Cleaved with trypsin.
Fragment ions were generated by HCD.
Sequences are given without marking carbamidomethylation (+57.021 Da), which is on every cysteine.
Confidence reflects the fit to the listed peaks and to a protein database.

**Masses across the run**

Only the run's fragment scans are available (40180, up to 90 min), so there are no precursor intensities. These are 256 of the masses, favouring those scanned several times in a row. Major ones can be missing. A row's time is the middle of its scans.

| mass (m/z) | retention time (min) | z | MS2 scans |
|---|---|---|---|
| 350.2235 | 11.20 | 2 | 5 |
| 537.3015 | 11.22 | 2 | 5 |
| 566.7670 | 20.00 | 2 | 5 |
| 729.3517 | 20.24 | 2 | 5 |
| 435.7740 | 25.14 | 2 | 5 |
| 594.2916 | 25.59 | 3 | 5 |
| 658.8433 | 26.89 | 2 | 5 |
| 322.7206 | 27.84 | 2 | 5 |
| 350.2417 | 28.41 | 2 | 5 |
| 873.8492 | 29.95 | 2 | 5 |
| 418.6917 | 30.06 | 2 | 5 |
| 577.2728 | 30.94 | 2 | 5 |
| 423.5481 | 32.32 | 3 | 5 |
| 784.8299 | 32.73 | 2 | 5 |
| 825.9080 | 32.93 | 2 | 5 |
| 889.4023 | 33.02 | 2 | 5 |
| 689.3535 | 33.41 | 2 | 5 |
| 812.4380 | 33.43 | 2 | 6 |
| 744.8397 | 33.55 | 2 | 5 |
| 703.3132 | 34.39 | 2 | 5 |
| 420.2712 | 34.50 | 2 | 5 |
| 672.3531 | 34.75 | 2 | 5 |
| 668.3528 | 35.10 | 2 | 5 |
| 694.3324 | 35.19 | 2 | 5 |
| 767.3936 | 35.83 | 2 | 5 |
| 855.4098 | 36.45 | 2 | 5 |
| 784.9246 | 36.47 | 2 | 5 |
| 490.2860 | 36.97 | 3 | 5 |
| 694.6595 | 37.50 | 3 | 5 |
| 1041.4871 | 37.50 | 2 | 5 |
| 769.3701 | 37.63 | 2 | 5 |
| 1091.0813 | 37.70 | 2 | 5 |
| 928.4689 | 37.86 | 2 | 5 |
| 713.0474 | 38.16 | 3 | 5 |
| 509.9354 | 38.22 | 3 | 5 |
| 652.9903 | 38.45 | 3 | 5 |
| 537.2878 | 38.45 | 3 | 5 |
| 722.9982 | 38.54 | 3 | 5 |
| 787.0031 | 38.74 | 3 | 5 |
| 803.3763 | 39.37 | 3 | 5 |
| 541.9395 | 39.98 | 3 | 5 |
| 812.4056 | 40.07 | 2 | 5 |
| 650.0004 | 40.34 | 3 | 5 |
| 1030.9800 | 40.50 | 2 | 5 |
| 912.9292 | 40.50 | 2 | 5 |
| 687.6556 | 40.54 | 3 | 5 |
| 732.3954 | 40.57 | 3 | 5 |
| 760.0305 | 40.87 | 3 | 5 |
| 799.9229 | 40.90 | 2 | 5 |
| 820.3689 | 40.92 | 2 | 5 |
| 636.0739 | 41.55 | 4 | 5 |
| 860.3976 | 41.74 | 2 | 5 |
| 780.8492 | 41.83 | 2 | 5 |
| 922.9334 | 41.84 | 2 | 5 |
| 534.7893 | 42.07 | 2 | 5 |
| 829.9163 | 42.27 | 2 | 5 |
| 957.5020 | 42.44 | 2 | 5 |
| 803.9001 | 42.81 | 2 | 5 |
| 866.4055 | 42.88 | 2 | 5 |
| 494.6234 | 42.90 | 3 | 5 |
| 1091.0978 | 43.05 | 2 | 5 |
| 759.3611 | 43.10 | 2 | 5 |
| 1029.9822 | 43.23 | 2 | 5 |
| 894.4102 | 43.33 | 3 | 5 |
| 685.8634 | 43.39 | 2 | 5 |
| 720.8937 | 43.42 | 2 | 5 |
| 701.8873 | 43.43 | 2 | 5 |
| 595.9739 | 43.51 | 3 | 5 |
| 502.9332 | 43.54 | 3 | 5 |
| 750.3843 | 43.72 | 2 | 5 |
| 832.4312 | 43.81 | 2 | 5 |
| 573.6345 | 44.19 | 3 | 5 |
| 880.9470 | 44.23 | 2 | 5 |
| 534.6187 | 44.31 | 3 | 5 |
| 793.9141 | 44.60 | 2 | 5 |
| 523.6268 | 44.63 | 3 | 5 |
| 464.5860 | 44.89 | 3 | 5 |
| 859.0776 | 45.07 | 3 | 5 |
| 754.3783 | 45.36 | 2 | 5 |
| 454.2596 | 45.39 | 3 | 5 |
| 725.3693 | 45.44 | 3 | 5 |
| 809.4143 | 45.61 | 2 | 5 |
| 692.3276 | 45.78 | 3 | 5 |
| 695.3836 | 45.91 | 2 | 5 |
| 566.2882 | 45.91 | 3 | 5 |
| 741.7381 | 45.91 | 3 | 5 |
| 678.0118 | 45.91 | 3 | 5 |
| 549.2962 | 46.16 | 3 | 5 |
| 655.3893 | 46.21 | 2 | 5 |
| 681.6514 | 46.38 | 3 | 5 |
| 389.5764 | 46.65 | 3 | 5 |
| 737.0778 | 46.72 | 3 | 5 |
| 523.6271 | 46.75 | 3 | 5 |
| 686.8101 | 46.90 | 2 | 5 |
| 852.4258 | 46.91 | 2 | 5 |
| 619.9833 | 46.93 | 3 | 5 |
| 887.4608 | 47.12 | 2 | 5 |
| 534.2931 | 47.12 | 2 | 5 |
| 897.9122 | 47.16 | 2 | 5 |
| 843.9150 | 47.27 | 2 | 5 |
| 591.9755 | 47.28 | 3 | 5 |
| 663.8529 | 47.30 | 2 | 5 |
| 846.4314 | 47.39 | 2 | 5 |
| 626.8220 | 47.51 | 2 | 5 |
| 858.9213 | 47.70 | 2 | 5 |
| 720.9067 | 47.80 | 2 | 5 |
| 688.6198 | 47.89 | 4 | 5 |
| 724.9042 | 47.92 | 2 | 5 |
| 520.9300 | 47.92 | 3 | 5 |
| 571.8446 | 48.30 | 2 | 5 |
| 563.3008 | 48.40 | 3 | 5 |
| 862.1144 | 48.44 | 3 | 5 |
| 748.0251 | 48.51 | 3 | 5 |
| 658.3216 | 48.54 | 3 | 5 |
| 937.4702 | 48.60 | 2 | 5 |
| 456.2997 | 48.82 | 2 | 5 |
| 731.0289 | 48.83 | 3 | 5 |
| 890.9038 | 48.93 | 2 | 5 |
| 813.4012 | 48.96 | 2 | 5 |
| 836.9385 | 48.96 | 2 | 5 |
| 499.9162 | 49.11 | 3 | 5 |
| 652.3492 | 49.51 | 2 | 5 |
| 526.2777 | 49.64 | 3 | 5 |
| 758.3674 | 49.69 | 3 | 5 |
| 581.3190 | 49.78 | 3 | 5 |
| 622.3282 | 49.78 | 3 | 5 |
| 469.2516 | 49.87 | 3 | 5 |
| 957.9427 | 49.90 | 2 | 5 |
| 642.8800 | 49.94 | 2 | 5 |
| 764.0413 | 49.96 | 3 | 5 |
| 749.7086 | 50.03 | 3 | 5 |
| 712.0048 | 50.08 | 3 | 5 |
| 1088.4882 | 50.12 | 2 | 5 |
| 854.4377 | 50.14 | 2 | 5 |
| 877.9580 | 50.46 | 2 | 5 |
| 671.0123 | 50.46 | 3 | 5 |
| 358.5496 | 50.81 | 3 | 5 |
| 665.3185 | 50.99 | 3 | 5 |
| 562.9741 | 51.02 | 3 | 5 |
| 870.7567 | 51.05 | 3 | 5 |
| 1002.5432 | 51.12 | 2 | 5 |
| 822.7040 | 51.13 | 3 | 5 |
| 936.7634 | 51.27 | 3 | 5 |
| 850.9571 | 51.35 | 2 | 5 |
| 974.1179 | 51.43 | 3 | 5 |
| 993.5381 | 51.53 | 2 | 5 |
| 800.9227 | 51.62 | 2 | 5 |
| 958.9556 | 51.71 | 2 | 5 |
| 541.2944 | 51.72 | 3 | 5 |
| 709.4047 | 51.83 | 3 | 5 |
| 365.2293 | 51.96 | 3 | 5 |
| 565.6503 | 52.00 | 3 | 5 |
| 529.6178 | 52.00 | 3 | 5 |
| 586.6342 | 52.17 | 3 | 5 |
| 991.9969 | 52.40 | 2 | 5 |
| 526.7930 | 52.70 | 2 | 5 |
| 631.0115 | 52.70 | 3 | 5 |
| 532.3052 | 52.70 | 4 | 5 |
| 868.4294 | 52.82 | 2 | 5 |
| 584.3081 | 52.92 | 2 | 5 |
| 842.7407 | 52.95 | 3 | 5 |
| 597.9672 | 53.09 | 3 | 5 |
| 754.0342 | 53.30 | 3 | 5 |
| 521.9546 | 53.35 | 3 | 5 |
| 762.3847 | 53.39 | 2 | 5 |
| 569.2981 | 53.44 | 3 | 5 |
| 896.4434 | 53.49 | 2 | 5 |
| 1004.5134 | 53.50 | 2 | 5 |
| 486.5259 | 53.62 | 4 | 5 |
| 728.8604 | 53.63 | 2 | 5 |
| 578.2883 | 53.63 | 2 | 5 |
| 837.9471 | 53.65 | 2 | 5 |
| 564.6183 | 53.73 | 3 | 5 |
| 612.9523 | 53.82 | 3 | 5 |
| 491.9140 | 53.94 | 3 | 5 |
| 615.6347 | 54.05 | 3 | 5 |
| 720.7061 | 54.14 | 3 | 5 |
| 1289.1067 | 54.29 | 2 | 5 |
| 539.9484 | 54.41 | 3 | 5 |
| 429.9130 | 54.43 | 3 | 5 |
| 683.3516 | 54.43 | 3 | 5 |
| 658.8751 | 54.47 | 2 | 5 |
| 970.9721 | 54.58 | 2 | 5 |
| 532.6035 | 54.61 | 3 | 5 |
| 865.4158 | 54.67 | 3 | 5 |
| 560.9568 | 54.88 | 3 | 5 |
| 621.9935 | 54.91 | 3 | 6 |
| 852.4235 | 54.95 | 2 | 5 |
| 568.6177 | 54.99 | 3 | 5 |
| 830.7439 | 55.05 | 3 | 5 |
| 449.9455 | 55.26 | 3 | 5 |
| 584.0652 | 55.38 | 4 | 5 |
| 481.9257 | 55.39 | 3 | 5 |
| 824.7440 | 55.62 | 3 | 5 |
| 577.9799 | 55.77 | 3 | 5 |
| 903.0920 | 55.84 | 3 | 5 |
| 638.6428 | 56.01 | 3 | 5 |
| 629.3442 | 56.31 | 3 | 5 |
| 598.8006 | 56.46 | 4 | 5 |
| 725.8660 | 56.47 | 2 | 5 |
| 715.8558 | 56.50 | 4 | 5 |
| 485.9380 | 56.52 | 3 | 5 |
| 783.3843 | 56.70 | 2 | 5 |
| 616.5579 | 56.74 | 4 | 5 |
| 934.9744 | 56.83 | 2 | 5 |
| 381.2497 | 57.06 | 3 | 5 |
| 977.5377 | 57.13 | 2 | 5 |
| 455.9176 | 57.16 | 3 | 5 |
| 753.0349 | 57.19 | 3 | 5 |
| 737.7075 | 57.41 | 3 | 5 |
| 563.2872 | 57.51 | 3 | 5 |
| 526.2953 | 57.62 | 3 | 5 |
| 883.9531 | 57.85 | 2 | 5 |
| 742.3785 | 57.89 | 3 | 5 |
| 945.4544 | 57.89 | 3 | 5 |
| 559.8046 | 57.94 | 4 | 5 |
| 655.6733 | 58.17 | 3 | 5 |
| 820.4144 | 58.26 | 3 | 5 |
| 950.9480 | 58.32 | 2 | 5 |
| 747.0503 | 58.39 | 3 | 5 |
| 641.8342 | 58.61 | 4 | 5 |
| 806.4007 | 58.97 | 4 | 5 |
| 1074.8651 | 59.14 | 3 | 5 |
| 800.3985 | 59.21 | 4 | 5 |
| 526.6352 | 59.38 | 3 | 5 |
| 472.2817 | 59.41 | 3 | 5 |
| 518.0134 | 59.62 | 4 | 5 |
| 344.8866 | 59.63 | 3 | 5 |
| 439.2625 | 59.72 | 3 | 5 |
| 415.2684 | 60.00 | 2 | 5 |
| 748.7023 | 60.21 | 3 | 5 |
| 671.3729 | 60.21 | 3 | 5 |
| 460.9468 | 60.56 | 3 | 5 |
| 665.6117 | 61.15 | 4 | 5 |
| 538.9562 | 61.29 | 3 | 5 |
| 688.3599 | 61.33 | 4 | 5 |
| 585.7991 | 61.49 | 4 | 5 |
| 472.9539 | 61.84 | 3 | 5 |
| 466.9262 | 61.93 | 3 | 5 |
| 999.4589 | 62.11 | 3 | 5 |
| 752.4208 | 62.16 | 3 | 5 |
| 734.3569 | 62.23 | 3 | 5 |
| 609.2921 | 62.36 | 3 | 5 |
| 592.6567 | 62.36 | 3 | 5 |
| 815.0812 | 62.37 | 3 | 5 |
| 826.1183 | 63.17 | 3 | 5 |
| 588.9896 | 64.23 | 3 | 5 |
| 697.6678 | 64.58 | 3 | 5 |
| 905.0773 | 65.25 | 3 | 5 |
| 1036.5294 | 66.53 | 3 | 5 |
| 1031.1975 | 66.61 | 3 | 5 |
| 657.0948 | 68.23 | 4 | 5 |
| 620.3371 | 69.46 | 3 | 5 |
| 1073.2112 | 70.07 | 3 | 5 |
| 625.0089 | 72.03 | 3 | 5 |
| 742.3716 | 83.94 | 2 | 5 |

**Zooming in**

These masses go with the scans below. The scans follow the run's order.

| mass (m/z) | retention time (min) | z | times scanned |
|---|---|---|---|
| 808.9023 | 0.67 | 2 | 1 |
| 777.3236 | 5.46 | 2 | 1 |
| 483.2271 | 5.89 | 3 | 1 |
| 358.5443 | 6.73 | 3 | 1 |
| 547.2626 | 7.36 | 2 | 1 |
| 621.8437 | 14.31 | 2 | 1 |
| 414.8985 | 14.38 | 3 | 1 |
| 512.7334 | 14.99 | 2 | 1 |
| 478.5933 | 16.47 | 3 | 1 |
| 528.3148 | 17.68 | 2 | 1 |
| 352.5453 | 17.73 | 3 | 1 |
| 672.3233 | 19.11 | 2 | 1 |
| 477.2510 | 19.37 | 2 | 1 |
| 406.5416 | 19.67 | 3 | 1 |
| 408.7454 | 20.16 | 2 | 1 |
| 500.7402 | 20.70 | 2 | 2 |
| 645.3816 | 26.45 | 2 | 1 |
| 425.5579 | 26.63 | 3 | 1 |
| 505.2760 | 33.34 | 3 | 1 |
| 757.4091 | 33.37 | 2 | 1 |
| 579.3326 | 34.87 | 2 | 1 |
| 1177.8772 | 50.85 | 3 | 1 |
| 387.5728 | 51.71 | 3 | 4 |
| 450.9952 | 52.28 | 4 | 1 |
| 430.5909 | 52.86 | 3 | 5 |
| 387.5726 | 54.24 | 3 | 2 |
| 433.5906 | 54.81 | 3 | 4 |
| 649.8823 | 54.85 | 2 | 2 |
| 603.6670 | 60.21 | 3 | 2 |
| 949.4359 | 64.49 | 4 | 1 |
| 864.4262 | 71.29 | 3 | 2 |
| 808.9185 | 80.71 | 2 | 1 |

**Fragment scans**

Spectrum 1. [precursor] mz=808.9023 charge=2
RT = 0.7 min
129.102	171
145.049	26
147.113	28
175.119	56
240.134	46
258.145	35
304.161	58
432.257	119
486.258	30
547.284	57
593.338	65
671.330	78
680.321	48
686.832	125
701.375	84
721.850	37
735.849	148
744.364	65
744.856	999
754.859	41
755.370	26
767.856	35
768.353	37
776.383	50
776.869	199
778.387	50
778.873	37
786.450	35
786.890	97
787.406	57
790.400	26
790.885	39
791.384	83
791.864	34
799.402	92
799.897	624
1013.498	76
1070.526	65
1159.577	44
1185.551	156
Top hit: GGTTAAQPTREDREK (0.80) or other (0.20)
What each peak is: 129.102 -> y1-H2O | 147.113 -> y1 | 258.145 -> y2-H2O | 432.257 -> y3 | 547.284 -> y4 | 671.330 -> b13++ | 735.849 -> b14++ | 768.353 -> b9-NH3 | 799.897 -> parent-H2O++ | 1013.498 -> y8-NH3 | 1070.526 -> b11 | 1185.551 -> b12

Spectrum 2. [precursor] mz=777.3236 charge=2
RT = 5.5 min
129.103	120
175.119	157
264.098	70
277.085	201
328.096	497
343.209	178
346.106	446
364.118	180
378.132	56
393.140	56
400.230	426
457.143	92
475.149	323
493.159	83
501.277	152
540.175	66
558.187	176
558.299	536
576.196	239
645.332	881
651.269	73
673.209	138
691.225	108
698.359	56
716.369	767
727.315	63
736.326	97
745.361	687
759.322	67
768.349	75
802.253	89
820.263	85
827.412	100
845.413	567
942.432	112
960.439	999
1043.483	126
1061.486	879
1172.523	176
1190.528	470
Top hit: ESM(ox)ETDEASGTGPAR (0.99)
What each peak is: 175.119 -> y1 | 277.085 -> int M(ox)E | 343.209 -> y3 | 346.106 -> b3-H2O | 364.118 -> b3 | 378.132 -> int M(ox)ET | 400.230 -> y4 | 475.149 -> b4-H2O | 493.159 -> b4 | 501.277 -> y5 | 558.299 -> y6 | 576.196 -> b5-H2O | 645.332 -> y7 | 691.225 -> b6-H2O | 698.359 -> y8-H2O | 716.369 -> y8 | 820.263 -> b7-H2O | 845.413 -> y9 | 942.432 -> y10-H2O | 960.439 -> y10 | 1043.483 -> y11-H2O | 1061.486 -> y11 | 1172.523 -> y12-H2O | 1190.528 -> y12

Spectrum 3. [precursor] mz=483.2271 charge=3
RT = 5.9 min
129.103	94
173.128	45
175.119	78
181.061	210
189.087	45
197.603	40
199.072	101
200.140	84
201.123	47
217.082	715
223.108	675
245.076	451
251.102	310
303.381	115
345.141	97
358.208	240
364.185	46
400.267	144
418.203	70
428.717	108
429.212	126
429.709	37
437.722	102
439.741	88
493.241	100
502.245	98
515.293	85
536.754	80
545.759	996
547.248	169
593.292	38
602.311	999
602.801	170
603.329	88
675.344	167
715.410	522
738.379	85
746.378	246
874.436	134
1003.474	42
Top hit: DEISEQAKENER (0.99)
What each peak is: 173.128 -> int IS-CO | 175.119 -> y1 | 200.140 -> int AK | 201.123 -> int IS | 217.082 -> a2 | 245.076 -> b2 | 345.141 -> int SEQ | 418.203 -> y3 | 428.717 -> y7-H2O++ | 429.212 -> y7-NH3++ | 437.722 -> y7++ | 493.241 -> y8-H2O++ | 502.245 -> y8++ | 536.754 -> y9-H2O++ | 545.759 -> y9++ | 547.248 -> y4 | 593.292 -> y10-H2O++ | 675.344 -> y5 | 746.378 -> y6 | 874.436 -> y7 | 1003.474 -> y8

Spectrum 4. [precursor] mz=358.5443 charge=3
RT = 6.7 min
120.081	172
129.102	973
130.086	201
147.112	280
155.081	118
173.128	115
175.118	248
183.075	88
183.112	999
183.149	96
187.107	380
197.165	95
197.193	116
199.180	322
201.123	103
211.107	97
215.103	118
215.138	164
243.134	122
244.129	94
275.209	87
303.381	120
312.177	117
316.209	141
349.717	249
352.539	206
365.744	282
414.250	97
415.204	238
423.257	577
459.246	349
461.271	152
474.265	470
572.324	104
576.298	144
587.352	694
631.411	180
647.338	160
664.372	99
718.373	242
Top hit: EVDVDKLKK (0.95)
What each peak is: 129.102 -> y1-H2O | 130.086 -> y1-NH3 | 147.112 -> y1 | 201.123 -> a2 | 211.107 -> b2-H2O | 275.209 -> y2 | 316.209 -> y5++ | 352.539 -> parent-H2O+++ | 365.744 -> y6++ | 414.250 -> y7-H2O++ | 423.257 -> y7++ | 631.411 -> y5
Probably mixed in: LLEAADEGKK (3+), giving 461.271 -> y4 | 576.298 -> y5 | 647.338 -> y6 | 718.373 -> y7

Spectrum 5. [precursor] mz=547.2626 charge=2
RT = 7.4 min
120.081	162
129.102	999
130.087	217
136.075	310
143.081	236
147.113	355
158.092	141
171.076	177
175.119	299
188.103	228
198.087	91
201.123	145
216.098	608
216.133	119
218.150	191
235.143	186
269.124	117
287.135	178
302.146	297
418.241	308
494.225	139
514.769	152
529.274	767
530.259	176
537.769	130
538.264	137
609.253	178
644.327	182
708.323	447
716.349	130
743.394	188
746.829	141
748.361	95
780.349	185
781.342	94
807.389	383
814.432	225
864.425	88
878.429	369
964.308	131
Top hit: NTAVVDM(ox)EAK (0.99)
What each peak is: 129.102 -> y1-H2O | 130.087 -> y1-NH3 | 147.113 -> y1 | 188.103 -> a2 | 198.087 -> b2-H2O | 201.123 -> y2-NH3 | 216.098 -> b2 | 218.150 -> y2 | 269.124 -> b3-H2O | 287.135 -> b3 | 494.225 -> y4 | 538.264 -> parent-H2O++ | 609.253 -> y5 | 644.327 -> y6-CH4SO | 708.323 -> y6 | 743.394 -> y7-CH4SO | 807.389 -> y7 | 814.432 -> y8-CH4SO | 878.429 -> y8

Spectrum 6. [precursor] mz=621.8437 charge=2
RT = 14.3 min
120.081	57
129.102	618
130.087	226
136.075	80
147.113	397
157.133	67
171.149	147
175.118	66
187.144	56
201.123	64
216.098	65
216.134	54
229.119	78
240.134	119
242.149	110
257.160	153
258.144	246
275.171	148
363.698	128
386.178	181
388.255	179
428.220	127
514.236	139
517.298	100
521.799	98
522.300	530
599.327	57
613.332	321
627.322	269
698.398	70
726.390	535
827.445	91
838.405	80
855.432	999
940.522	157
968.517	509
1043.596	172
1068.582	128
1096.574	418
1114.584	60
Top hit: RNDQIVELQK (0.99)
What each peak is: 129.102 -> y1-H2O | 130.087 -> y1-NH3 | 147.113 -> y1 | 201.123 -> int VE-CO | 229.119 -> int VE | 242.149 -> int QI | 257.160 -> y2-H2O | 258.144 -> y2-NH3 | 275.171 -> y2 | 363.698 -> b6++ | 386.178 -> b3 | 388.255 -> y3 | 428.220 -> b7++ | 514.236 -> b4 | 517.298 -> y4 | 599.327 -> a5 | 613.332 -> parent-NH3++ | 627.322 -> b5 | 698.398 -> a6 | 726.390 -> b6 | 838.405 -> b7-NH3 | 855.432 -> b7 | 940.522 -> a8 | 968.517 -> b8 | 1068.582 -> a9 | 1096.574 -> b9

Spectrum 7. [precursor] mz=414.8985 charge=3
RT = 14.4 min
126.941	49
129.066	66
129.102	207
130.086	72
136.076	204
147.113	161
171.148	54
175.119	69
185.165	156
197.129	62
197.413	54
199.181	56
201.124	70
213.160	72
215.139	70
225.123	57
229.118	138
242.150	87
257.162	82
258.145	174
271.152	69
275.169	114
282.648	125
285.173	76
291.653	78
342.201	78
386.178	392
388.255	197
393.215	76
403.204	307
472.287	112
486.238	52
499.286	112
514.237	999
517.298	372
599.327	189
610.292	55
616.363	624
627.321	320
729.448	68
The same neutral mass as scan 6, at another charge and at about the same time. The peaks in common include scan 6's b3, b4, b5, y1, y2, y3 and y4.
Top hit: RNDQIVELQK (0.99)
What each peak is: 129.102 -> y1-H2O | 130.086 -> y1-NH3 | 147.113 -> y1 | 185.165 -> int IV-CO | 201.124 -> int VE-CO | 213.160 -> int IV | 229.118 -> int VE | 242.150 -> int QI | 257.162 -> y2-H2O | 258.145 -> y2-NH3 | 271.152 -> b2 | 275.169 -> y2 | 342.201 -> int IVE | 386.178 -> b3 | 388.255 -> y3 | 486.238 -> a4 | 499.286 -> y4-H2O | 514.237 -> b4 | 517.298 -> y4 | 599.327 -> a5 | 610.292 -> b5-NH3 | 616.363 -> y5 | 627.321 -> b5 | 729.448 -> y6

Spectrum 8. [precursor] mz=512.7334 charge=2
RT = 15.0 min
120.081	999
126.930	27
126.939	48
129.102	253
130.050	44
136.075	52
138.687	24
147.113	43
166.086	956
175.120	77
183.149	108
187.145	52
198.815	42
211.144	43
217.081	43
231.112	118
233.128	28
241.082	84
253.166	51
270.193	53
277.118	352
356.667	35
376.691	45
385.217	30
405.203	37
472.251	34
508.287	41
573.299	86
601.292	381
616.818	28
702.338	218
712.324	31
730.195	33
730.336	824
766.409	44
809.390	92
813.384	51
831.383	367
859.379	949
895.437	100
Top hit: IRDSEEEF (0.99)
What each peak is: 120.081 -> immonium F | 166.086 -> y1 | 217.081 -> int SE | 253.166 -> b2-NH3 | 270.193 -> b2 | 277.118 -> y2-H2O | 356.667 -> b6-H2O++ | 385.217 -> b3 | 472.251 -> b4 | 573.299 -> a5 | 601.292 -> b5 | 702.338 -> a6 | 712.324 -> b6-H2O | 730.336 -> b6 | 831.383 -> a7 | 859.379 -> b7

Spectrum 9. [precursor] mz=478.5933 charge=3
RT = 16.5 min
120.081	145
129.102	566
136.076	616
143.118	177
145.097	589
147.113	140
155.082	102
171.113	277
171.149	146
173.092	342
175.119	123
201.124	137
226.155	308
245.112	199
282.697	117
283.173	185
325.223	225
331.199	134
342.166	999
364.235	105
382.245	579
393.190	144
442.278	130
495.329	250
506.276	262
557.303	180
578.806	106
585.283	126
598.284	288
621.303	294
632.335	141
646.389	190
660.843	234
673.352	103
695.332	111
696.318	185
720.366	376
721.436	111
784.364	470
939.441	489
Top hit: IGPKVPEQDKPPE (0.99)
What each peak is: 143.118 -> a2 | 171.113 -> b2 | 245.112 -> y2 | 325.223 -> int PKV | 342.166 -> y3 | 382.245 -> int GPKV | 495.329 -> b5 | 585.283 -> y5 | 598.284 -> int PEQDK | 632.335 -> y11++ | 660.843 -> y12++ | 695.332 -> y6-H2O | 696.318 -> y6-NH3 | 939.441 -> y8

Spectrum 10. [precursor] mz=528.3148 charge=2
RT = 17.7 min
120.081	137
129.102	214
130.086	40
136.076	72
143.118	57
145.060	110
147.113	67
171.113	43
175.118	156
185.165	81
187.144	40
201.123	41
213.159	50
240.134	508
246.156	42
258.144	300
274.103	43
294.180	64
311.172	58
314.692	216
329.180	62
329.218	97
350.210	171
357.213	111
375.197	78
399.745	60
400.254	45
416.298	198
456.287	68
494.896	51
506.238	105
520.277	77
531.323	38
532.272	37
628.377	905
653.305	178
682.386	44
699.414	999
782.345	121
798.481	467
Top hit: GSLVAPDKLR (0.99)
What each peak is: 143.118 -> int VA-CO | 145.060 -> b2 | 171.113 -> int VA | 175.118 -> y1 | 185.165 -> int LV-CO | 201.123 -> int SL | 213.159 -> int LV | 240.134 -> b3-H2O | 258.144 -> b3 | 314.692 -> y5++ | 329.218 -> a4 | 350.210 -> y6++ | 357.213 -> b4 | 399.745 -> y7++ | 416.298 -> y3 | 456.287 -> y8++ | 531.323 -> y4 | 628.377 -> y5 | 682.386 -> y6-NH3 | 699.414 -> y6 | 798.481 -> y7

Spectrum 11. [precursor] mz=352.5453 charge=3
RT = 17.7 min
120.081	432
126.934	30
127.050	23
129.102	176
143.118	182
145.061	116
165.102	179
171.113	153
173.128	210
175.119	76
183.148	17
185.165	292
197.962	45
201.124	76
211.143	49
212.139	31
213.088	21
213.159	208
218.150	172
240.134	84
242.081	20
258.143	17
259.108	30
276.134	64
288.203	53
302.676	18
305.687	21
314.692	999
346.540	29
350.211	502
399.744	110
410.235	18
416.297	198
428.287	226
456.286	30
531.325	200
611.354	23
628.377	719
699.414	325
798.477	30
The same neutral mass as scan 10, in a different charge state and at about the same time. Shared peaks include that scan's y4, y5, y5++, y6, y6++, y7, y7++ and y8++.
Top hit: GSLVAPDKLR (0.99)
What each peak is: 127.050 -> b2-H2O | 143.118 -> int VA-CO | 145.061 -> b2 | 171.113 -> int VA | 173.128 -> int SL-CO | 175.119 -> y1 | 185.165 -> int LV-CO | 201.124 -> int SL | 213.088 -> int PD | 213.159 -> int LV | 240.134 -> b3-H2O | 258.143 -> b3 | 288.203 -> y2 | 305.687 -> y5-H2O++ | 314.692 -> y5++ | 346.540 -> parent-H2O+++ | 350.211 -> y6++ | 399.744 -> y7++ | 410.235 -> b5-H2O | 416.297 -> y3 | 456.286 -> y8++ | 531.325 -> y4 | 611.354 -> y5-NH3 | 628.377 -> y5 | 699.414 -> y6 | 798.477 -> y7

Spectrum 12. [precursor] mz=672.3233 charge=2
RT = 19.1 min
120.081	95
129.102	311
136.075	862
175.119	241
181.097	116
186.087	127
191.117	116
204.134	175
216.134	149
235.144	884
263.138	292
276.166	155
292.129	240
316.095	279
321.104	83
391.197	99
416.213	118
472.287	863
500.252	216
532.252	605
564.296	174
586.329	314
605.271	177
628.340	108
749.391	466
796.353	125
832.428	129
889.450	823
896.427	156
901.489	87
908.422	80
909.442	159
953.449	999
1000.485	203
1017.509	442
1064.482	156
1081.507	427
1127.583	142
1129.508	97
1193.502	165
Top hit: VYQGM(ox)YNPVTR (0.99)
What each peak is: 136.075 -> immonium Y | 175.119 -> y1 | 186.087 -> int QG | 235.144 -> a2 | 263.138 -> b2 | 276.166 -> y2 | 292.129 -> int YQ | 391.197 -> b3 | 472.287 -> y4 | 532.252 -> y9-H2O++ | 586.329 -> y5 | 749.391 -> y6 | 832.428 -> y7-CH4SO | 889.450 -> y8-CH4SO | 896.427 -> y7 | 953.449 -> y8 | 1017.509 -> y9-CH4SO | 1064.482 -> y9-NH3 | 1081.507 -> y9

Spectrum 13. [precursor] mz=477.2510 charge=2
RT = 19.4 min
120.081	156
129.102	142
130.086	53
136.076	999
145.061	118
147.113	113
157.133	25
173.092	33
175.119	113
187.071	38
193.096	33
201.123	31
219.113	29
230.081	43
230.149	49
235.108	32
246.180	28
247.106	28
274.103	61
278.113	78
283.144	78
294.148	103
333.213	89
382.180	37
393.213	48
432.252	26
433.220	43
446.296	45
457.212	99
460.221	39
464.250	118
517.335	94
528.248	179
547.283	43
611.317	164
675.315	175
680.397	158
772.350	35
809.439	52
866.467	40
Top hit: SGEYALSVK (0.99)
What each peak is: 129.102 -> y1-H2O | 130.086 -> y1-NH3 | 136.076 -> immonium Y | 145.061 -> b2 | 147.113 -> y1 | 187.071 -> int GE | 201.123 -> int LS | 235.108 -> int YA | 246.180 -> y2 | 274.103 -> b3 | 333.213 -> y3 | 446.296 -> y4 | 517.335 -> y5 | 680.397 -> y6 | 809.439 -> y7 | 866.467 -> y8

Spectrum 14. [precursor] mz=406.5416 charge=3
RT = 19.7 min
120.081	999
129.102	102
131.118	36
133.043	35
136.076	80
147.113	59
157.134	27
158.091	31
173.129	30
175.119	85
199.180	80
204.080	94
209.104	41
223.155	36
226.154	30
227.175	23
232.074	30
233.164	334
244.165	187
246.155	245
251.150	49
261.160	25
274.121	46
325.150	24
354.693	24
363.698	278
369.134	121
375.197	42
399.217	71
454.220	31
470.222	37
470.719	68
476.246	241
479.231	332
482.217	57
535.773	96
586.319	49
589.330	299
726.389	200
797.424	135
Top hit: FICAHLTEAR (0.95) or FICAHITEAR (0.05)
The sequence fits with Ile and with Leu.
What each peak is, taking the likeliest candidate: 120.081 -> immonium F | 133.043 -> immonium C(cam) | 158.091 -> y1-NH3 | 175.119 -> y1 | 204.080 -> int CA-CO | 209.104 -> int AH | 223.155 -> int HL-CO | 232.074 -> int CA | 233.164 -> a2 | 246.155 -> y2 | 251.150 -> int HL | 261.160 -> b2 | 274.121 -> int IC | 354.693 -> y6-H2O++ | 363.698 -> y6++ | 369.134 -> int CAH | 375.197 -> y3 | 399.217 -> y7++ | 470.222 -> y8-H2O++ | 470.719 -> y8-NH3++ | 476.246 -> y4 | 479.231 -> y8++ | 482.217 -> int ICAH | 535.773 -> y9++ | 589.330 -> y5 | 726.389 -> y6 | 797.424 -> y7

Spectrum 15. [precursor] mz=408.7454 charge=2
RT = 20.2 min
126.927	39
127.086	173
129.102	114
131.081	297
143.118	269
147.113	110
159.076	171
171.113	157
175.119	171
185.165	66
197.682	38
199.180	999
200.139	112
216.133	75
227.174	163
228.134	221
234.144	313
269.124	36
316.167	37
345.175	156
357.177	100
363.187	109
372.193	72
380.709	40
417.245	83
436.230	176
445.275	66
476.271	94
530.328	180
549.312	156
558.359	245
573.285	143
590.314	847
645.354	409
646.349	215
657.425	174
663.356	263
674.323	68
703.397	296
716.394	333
Top hit: LINLESK (0.98)
What each peak is: 129.102 -> y1-H2O | 147.113 -> y1 | 199.180 -> a2 | 200.139 -> int IN-CO | 216.133 -> y2-H2O | 227.174 -> b2 | 228.134 -> int IN | 234.144 -> y2 | 345.175 -> y3-H2O | 357.177 -> int NLE | 363.187 -> y3 | 476.271 -> y4 | 573.285 -> y5-NH3 | 590.314 -> y5 | 703.397 -> y6
Probably mixed in: GPNLFNR (2+), giving 175.119 -> y1 | 269.124 -> b3 | 436.230 -> y3 | 549.312 -> y4 | 663.356 -> y5

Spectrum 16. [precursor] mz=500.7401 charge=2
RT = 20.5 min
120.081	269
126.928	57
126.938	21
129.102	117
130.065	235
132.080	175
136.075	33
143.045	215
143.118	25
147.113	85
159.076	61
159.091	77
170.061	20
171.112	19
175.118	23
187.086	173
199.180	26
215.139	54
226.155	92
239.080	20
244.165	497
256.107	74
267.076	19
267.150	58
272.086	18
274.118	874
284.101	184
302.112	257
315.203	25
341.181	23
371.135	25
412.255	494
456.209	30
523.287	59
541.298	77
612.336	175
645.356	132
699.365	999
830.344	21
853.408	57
Top hit: DWSAEPAPK (0.99)
What each peak is: 129.102 -> y1-H2O | 147.113 -> y1 | 159.076 -> int SA | 159.091 -> immonium W | 226.155 -> y2-H2O | 244.165 -> y2 | 274.118 -> a2 | 284.101 -> b2-H2O | 302.112 -> b2 | 315.203 -> y3 | 341.181 -> y7-H2O++ | 371.135 -> b3-H2O | 412.255 -> y4 | 523.287 -> y5-H2O | 541.298 -> y5 | 612.336 -> y6 | 699.365 -> y7

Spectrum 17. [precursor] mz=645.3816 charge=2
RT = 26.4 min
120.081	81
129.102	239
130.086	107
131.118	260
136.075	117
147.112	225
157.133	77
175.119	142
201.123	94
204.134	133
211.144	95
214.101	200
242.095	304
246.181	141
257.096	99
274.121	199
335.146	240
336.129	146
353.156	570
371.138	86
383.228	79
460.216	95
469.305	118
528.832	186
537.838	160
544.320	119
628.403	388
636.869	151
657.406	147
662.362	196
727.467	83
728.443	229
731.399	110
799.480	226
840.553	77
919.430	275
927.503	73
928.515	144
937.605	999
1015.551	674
Top hit: TNHPLVPVSVVK (0.99)
What each peak is: 129.102 -> y1-H2O | 130.086 -> y1-NH3 | 147.112 -> y1 | 211.144 -> int PL | 246.181 -> y2 | 335.146 -> b3-H2O | 336.129 -> b3-NH3 | 353.156 -> b3 | 383.228 -> int VPVS | 469.305 -> y9++ | 528.832 -> y10-H2O++ | 537.838 -> y10++ | 628.403 -> y6 | 636.869 -> parent-NH3++ | 662.362 -> b6 | 727.467 -> y7 | 840.553 -> y8 | 927.503 -> b9-H2O | 937.605 -> y9

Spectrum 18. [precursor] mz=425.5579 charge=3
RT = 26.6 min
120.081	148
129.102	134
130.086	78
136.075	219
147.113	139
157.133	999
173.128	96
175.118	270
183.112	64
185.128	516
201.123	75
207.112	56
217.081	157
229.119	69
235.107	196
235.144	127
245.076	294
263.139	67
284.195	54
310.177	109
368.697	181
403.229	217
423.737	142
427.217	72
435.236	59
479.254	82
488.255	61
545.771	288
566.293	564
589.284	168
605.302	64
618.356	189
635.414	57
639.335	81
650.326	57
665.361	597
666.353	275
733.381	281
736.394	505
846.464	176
Top hit: ALDEIDSIRDK (0.99)
What each peak is: 129.102 -> y1-H2O | 130.086 -> y1-NH3 | 147.113 -> y1 | 157.133 -> a2 | 185.128 -> b2 | 423.737 -> y7++ | 479.254 -> y8-H2O++ | 488.255 -> y8++ | 545.771 -> y9++ | 618.356 -> y5 | 733.381 -> y6 | 846.464 -> y7

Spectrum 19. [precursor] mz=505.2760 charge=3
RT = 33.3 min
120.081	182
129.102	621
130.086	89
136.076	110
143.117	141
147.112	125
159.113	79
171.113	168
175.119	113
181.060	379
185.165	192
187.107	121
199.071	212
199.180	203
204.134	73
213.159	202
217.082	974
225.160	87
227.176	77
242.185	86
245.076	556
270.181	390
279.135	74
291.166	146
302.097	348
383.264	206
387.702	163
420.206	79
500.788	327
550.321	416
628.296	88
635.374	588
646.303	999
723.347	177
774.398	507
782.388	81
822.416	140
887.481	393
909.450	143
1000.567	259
Top hit: DEGLVLIKPEESGK (0.99)
What each peak is: 129.102 -> y1-H2O | 130.086 -> y1-NH3 | 143.117 -> int GL-CO | 147.112 -> y1 | 171.113 -> int GL | 185.165 -> int LV-CO | 187.107 -> y2-NH3 | 199.180 -> int LI-CO | 204.134 -> y2 | 213.159 -> int LV | 217.082 -> a2 | 227.176 -> int LI | 242.185 -> int IK | 245.076 -> b2 | 270.181 -> int GLV | 291.166 -> y3 | 302.097 -> b3 | 383.264 -> int GLVL | 387.702 -> y7++ | 420.206 -> y4 | 500.788 -> y9++ | 550.321 -> y10++ | 628.296 -> y6-H2O | 635.374 -> y12++ | 646.303 -> y6 | 774.398 -> y7 | 887.481 -> y8 | 1000.567 -> y9

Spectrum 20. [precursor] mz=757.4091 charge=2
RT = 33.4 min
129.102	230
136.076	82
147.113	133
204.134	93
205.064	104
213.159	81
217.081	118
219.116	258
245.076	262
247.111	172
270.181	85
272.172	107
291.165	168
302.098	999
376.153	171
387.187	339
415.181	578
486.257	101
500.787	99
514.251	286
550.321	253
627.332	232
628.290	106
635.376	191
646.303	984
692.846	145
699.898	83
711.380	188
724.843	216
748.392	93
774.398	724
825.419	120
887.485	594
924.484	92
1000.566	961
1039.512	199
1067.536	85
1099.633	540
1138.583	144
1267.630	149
Same neutral mass as scan 19, in a different charge state and at about the same time. Shared peaks include scan 19's y3, y6, y7, y8, y9, y9++, y10++ and y12++.
Top hit: DEGLVLIKPEESGK (0.99)
What each peak is: 129.102 -> y1-H2O | 147.113 -> y1 | 204.134 -> y2 | 213.159 -> int LV | 217.081 -> a2 | 245.076 -> b2 | 270.181 -> int GLV | 291.165 -> y3 | 302.098 -> b3 | 387.187 -> a4 | 415.181 -> b4 | 486.257 -> a5 | 500.787 -> y9++ | 514.251 -> b5 | 550.321 -> y10++ | 627.332 -> b6 | 628.290 -> y6-H2O | 635.376 -> y12++ | 646.303 -> y6 | 699.898 -> y13++ | 774.398 -> y7 | 887.485 -> y8 | 1000.566 -> y9 | 1099.633 -> y10
Probably mixed in: M(ox)VEVDVNPQDVPR (2+), giving 247.111 -> b2 | 272.172 -> y2 | 376.153 -> b3 | 711.380 -> y6 | 825.419 -> y7 | 924.484 -> y8 | 1039.512 -> y9 | 1138.583 -> y10 | 1267.630 -> y11

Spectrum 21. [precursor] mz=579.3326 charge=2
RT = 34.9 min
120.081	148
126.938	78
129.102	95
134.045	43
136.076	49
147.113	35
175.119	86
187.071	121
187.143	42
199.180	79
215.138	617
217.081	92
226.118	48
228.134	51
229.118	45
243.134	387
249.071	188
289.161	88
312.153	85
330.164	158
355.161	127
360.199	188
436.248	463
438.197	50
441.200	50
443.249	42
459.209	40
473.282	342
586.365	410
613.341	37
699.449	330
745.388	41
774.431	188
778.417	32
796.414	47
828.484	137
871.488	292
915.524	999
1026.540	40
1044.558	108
Top hit: LESELILANR (0.99)
What each peak is: 175.119 -> y1 | 215.138 -> a2 | 217.081 -> int ES | 243.134 -> b2 | 289.161 -> y2 | 312.153 -> b3-H2O | 330.164 -> b3 | 360.199 -> y3 | 441.200 -> b4-H2O | 443.249 -> int SELI | 459.209 -> b4 | 473.282 -> y4 | 586.365 -> y5 | 699.449 -> y6 | 828.484 -> y7 | 915.524 -> y8 | 1026.540 -> y9-H2O | 1044.558 -> y9

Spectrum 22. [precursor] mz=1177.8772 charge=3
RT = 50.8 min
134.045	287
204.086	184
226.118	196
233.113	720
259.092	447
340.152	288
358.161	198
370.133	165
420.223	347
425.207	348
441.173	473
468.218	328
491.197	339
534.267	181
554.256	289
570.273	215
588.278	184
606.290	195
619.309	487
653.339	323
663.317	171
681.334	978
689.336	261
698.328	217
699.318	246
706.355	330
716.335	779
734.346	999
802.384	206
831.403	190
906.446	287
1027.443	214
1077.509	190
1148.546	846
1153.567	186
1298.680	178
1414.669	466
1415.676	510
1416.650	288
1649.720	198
Top hit: LYQGSGGAPPPGAGGFPQGGGAPTSDSASSGGPTIEEVD with an M+2 precursor (0.90)
What each peak is: 134.045 -> y1 | 226.118 -> int GAP | 233.113 -> y2 | 340.152 -> int EEV-H2O | 358.161 -> int EEV | 420.223 -> int PPPGA | 468.218 -> int PQGGGA | 491.197 -> y4 | 570.273 -> int PTIEE | 588.278 -> b6-H2O | 606.290 -> b6 | 663.317 -> b7 | 706.355 -> a8 | 716.335 -> b8-H2O | 734.346 -> b8 | 802.384 -> y7 | 831.403 -> b9 | 1153.567 -> b13 | 1414.669 -> b16 | 1415.676 -> b16 isotope

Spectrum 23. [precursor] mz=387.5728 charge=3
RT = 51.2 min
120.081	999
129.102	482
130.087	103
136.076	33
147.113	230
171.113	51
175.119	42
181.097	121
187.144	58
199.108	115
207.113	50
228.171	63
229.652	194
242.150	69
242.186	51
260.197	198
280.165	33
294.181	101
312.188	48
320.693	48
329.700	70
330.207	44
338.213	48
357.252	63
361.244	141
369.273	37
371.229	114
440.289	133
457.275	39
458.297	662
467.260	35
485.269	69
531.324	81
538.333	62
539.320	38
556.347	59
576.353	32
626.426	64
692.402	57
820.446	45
Top hit: VKIQSFPTLK (0.99)
What each peak is: 120.081 -> immonium F | 129.102 -> y1-H2O | 130.087 -> y1-NH3 | 147.113 -> y1 | 171.113 -> int PT-CO | 181.097 -> int PT-H2O | 199.108 -> int PT | 228.171 -> b2 | 229.652 -> y4++ | 242.150 -> int IQ | 242.186 -> y2-H2O | 260.197 -> y2 | 294.181 -> y5-H2O++ | 361.244 -> y3 | 440.289 -> y4-H2O | 457.275 -> int KIQS | 458.297 -> y4 | 531.324 -> y9++ | 538.333 -> b5-H2O | 539.320 -> b5-NH3 | 556.347 -> b5 | 692.402 -> y6

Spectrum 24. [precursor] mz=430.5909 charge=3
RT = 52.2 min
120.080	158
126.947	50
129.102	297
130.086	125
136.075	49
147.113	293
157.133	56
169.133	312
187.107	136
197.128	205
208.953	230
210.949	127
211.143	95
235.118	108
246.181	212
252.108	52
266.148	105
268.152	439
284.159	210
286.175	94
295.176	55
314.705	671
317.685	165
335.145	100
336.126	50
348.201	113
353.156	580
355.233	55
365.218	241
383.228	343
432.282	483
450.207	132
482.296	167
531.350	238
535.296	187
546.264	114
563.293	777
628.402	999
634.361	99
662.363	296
The same neutral mass as scan 17, in a different charge state, but 26 min later. Recurring here: scan 17's b3, b6, y1, y2 and y6.
Top hit: TNHPLVPVSVVK (0.99)
What each peak is: 129.102 -> y1-H2O | 130.086 -> y1-NH3 | 147.113 -> y1 | 169.133 -> int VP-CO | 187.107 -> int VS | 197.128 -> int VP | 211.143 -> int PL | 235.118 -> int HP | 246.181 -> y2 | 252.108 -> int NH | 266.148 -> int PVS-H2O | 284.159 -> int PVS | 286.175 -> int VSV | 314.705 -> y6++ | 335.145 -> b3-H2O | 336.126 -> b3-NH3 | 348.201 -> int HPL | 353.156 -> b3 | 355.233 -> y7-H2O++ | 383.228 -> int VPVS | 432.282 -> y4 | 450.207 -> b4 | 482.296 -> int PVSVV | 531.350 -> y5 | 535.296 -> a5 | 546.264 -> b5-NH3 | 563.293 -> b5 | 628.402 -> y6 | 634.361 -> a6 | 662.363 -> b6

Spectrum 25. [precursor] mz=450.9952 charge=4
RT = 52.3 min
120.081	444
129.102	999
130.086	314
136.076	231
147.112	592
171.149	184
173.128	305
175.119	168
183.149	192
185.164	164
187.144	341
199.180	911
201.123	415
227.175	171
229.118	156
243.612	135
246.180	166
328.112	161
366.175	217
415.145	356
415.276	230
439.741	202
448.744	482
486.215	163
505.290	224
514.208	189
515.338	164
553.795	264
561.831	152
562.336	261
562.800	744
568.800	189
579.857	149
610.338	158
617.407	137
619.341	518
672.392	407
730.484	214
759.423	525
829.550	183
Top hit: SPDDVEESIVLDKVKK (0.99)
What each peak is: 129.102 -> y1-H2O | 130.086 -> y1-NH3 | 147.112 -> y1 | 328.112 -> int PDD | 415.145 -> b4 | 415.276 -> y7++ | 486.215 -> a5 | 514.208 -> b5 | 515.338 -> y9++ | 579.857 -> y10++ | 617.407 -> y5 | 730.484 -> y6 | 829.550 -> y7

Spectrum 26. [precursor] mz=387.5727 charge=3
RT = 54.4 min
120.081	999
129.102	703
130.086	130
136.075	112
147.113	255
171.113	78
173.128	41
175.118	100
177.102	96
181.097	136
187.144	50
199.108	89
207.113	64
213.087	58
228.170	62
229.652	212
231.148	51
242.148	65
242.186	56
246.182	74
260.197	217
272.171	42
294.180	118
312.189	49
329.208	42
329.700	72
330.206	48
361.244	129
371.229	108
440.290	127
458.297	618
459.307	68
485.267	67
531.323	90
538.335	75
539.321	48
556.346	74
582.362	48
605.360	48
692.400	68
Same precursor as scan 23, but 3 min later. Recurring here: scan 23's b5, y1, y2, y3, y4, y4++, y6 and y9++.
Top hit: VKIQSFPTLK (0.99)
What each peak is: 120.081 -> immonium F | 129.102 -> y1-H2O | 130.086 -> y1-NH3 | 147.113 -> y1 | 171.113 -> int PT-CO | 181.097 -> int PT-H2O | 199.108 -> int PT | 228.170 -> b2 | 229.652 -> y4++ | 242.148 -> int IQ | 242.186 -> y2-H2O | 260.197 -> y2 | 294.180 -> y5-H2O++ | 361.244 -> y3 | 440.290 -> y4-H2O | 458.297 -> y4 | 531.323 -> y9++ | 538.335 -> b5-H2O | 539.321 -> b5-NH3 | 556.346 -> b5 | 605.360 -> y5 | 692.400 -> y6

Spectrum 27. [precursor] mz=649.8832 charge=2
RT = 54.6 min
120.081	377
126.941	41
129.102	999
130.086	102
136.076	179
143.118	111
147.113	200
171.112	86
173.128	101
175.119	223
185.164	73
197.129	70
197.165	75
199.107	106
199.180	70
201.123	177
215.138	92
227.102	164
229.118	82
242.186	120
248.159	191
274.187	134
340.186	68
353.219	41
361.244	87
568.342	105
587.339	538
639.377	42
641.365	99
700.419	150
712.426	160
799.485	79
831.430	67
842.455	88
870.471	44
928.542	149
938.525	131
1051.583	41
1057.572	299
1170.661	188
Top hit: KLEEVIPELTK (0.99)
What each peak is: 129.102 -> y1-H2O | 130.086 -> y1-NH3 | 147.113 -> y1 | 197.129 -> int LT-H2O | 199.107 -> int PE-CO | 201.123 -> int EV-CO | 215.138 -> int LT | 227.102 -> int PE | 229.118 -> int EV | 242.186 -> b2 | 248.159 -> y2 | 340.186 -> int IPE | 353.219 -> b3-H2O | 361.244 -> y3 | 587.339 -> y5 | 641.365 -> parent-NH3++ | 700.419 -> y6 | 712.426 -> b6 | 799.485 -> y7 | 928.542 -> y8 | 938.525 -> b8 | 1051.583 -> b9 | 1057.572 -> y9 | 1170.661 -> y10

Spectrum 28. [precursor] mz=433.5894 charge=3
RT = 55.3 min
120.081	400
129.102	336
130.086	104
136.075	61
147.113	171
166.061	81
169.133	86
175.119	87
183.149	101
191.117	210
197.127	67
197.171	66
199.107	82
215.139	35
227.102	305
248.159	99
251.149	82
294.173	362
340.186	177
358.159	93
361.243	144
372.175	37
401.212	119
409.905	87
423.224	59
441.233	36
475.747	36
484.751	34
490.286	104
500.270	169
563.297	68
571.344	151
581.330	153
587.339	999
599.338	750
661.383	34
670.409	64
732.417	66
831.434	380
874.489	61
The same neutral mass as scan 27, in a different charge state. Shared peaks include scan 27's y1, y2, y3 and y5.
Top hit: KLEEVIPELTK (0.99)
What each peak is: 129.102 -> y1-H2O | 130.086 -> y1-NH3 | 147.113 -> y1 | 197.127 -> int LT-H2O | 199.107 -> int PE-CO | 215.139 -> int LT | 227.102 -> int PE | 248.159 -> y2 | 294.173 -> y5++ | 340.186 -> int IPE | 358.159 -> int EEV | 361.243 -> y3 | 372.175 -> int LEE | 441.233 -> int PELT | 490.286 -> y4 | 500.270 -> b4 | 571.344 -> a5 | 581.330 -> b5-H2O | 587.339 -> y5 | 599.338 -> b5

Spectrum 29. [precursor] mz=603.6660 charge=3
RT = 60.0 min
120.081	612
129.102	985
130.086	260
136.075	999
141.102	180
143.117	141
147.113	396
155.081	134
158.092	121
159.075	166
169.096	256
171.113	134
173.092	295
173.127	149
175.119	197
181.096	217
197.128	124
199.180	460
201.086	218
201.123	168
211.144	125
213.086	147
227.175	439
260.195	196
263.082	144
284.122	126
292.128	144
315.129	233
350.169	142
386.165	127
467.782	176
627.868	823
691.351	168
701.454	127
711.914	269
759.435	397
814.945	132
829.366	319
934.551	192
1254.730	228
Top hit: AENAPAPDLEVAIKELK with an M+1 precursor (0.90)
What each peak is: 129.102 -> y1-H2O | 130.086 -> y1-NH3 | 147.113 -> y1 | 173.092 -> a2 | 201.086 -> b2 | 260.195 -> y2 | 284.122 -> int APD | 315.129 -> b3 | 386.165 -> b4 | 627.868 -> y11++ | 701.454 -> y6 | 711.914 -> y13++ | 1254.730 -> y11

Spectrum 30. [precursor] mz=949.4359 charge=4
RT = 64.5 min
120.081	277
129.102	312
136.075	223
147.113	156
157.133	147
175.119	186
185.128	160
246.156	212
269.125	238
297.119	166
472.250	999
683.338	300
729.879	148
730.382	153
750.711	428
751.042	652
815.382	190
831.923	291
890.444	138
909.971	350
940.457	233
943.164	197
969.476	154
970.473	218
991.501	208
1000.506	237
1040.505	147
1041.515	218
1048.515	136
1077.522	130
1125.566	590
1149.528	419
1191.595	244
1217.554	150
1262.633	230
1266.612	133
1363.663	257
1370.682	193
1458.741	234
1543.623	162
Top hit: EGQFSM(ox)KDSTETGEPGNYGVGFPTFLGKVEDPEAR with an M+2 precursor (0.65) or EGQFSM(ox)KDSTETGEPGN(deam)YGVGFPTFLGKVEDPEAR with an M+1 precursor (0.25) or other (0.10)
The extra dalton could be deamidation or an isotope peak.
What each peak is, taking the likeliest candidate: 120.081 -> immonium F | 136.075 -> immonium Y | 175.119 -> y1 | 246.156 -> y2 | 269.125 -> int PGN | 297.119 -> b3-H2O | 472.250 -> y4 | 729.879 -> y13++ | 730.382 -> y13++ isotope | 750.711 -> y21+++ | 751.042 -> y21+++ isotope | 815.382 -> y7 | 831.923 -> y15++ | 909.971 -> y17++ | 991.501 -> y18++ | 1000.506 -> y9 | 1048.515 -> y19++ | 1125.566 -> y21++ | 1458.741 -> y13 | 1543.623 -> b14

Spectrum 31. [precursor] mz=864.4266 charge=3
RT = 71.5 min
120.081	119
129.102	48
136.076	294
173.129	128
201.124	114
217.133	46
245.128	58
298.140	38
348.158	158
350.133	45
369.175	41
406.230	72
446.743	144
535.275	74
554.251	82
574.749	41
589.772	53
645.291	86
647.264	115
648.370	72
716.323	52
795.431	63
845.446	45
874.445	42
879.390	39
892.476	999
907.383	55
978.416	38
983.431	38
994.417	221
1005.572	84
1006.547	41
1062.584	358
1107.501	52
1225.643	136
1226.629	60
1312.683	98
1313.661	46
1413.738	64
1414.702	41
Top hit: TVM(ox)PAEAYDLATSYGIPFIETSAK (0.99)
What each peak is: 120.081 -> immonium F | 129.102 -> y1-H2O | 136.076 -> immonium Y | 173.129 -> a2 | 201.124 -> b2 | 217.133 -> int PF-CO | 245.128 -> int PF | 298.140 -> int PAE | 348.158 -> b3 | 350.133 -> int AYD | 369.175 -> int PAEA | 406.230 -> y4 | 446.743 -> y8++ | 535.275 -> y5 | 645.291 -> b6 | 647.264 -> int PAEAYD | 716.323 -> b7 | 795.431 -> y7 | 879.390 -> b8 | 892.476 -> y8 | 994.417 -> b9 | 1005.572 -> y9 | 1062.584 -> y10 | 1107.501 -> b10 | 1225.643 -> y11 | 1312.683 -> y12 | 1413.738 -> y13

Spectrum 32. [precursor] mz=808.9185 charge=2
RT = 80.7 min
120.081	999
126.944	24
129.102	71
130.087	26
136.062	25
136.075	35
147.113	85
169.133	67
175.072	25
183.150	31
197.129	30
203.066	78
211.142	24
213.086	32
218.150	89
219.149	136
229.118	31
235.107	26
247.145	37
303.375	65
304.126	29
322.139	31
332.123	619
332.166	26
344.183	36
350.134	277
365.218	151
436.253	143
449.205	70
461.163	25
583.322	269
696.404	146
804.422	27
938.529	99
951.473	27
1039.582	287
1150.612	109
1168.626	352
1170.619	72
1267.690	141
Top hit: DSFVETELIFAFAK (0.90)
What each peak is: 120.081 -> immonium F | 129.102 -> y1-H2O | 130.087 -> y1-NH3 | 147.113 -> y1 | 175.072 -> a2 | 203.066 -> b2 | 218.150 -> y2 | 219.149 -> int FV-CO | 229.118 -> int VE | 235.107 -> int SF | 247.145 -> int FV | 322.139 -> a3 | 332.123 -> b3-H2O | 344.183 -> int TEL | 350.134 -> b3 | 365.218 -> y3 | 436.253 -> y4 | 449.205 -> b4 | 583.322 -> y5 | 696.404 -> y6 | 938.529 -> y8 | 1039.582 -> y9 | 1150.612 -> y10-H2O | 1168.626 -> y10 | 1267.690 -> y11

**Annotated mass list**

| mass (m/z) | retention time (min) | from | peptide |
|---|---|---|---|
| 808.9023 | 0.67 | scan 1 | GGTTAAQPTREDREK (uncertain) |
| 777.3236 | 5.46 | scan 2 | ESM(ox)ETDEASGTGPAR |
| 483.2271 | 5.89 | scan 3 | DEISEQAKENER |
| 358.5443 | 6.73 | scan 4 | EVDVDKLKK |
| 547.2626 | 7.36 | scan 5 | NTAVVDM(ox)EAK |
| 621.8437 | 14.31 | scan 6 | RNDQIVELQK |
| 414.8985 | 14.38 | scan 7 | RNDQIVELQK |
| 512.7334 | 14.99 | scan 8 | IRDSEEEF |
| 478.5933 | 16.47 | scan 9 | IGPKVPEQDKPPE |
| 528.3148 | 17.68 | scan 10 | GSLVAPDKLR |
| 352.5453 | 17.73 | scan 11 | GSLVAPDKLR |
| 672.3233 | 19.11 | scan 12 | VYQGM(ox)YNPVTR |
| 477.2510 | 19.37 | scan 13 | SGEYALSVK |
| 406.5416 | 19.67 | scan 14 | FICAHLTEAR |
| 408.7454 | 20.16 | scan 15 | LINLESK |
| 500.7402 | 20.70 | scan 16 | DWSAEPAPK |
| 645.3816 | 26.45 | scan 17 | TNHPLVPVSVVK |
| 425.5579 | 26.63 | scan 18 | ALDEIDSIRDK |
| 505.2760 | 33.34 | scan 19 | DEGLVLIKPEESGK |
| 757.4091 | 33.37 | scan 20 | DEGLVLIKPEESGK |
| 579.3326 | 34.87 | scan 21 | LESELILANR |
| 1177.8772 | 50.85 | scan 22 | LYQGSGGAPPPGAGGFPQGGGAPTSDSASSGGPTIEEVD with an M+2 precursor |
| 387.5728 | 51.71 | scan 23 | VKIQSFPTLK |
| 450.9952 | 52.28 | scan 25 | SPDDVEESIVLDKVKK |
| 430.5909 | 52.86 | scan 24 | TNHPLVPVSVVK |
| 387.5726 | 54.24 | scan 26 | VKIQSFPTLK |
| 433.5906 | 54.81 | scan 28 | KLEEVIPELTK |
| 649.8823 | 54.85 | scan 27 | KLEEVIPELTK |
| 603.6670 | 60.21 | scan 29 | AENAPAPDLEVAIKELK with an M+1 precursor |
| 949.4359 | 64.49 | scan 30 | EGQFSM(ox)KDSTETGEPGNYGVGFPTFLGKVEDPEAR with an M+2 precursor (uncertain) |
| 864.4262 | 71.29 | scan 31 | TVM(ox)PAEAYDLATSYGIPFIETSAK |
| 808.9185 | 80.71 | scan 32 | DSFVETELIFAFAK |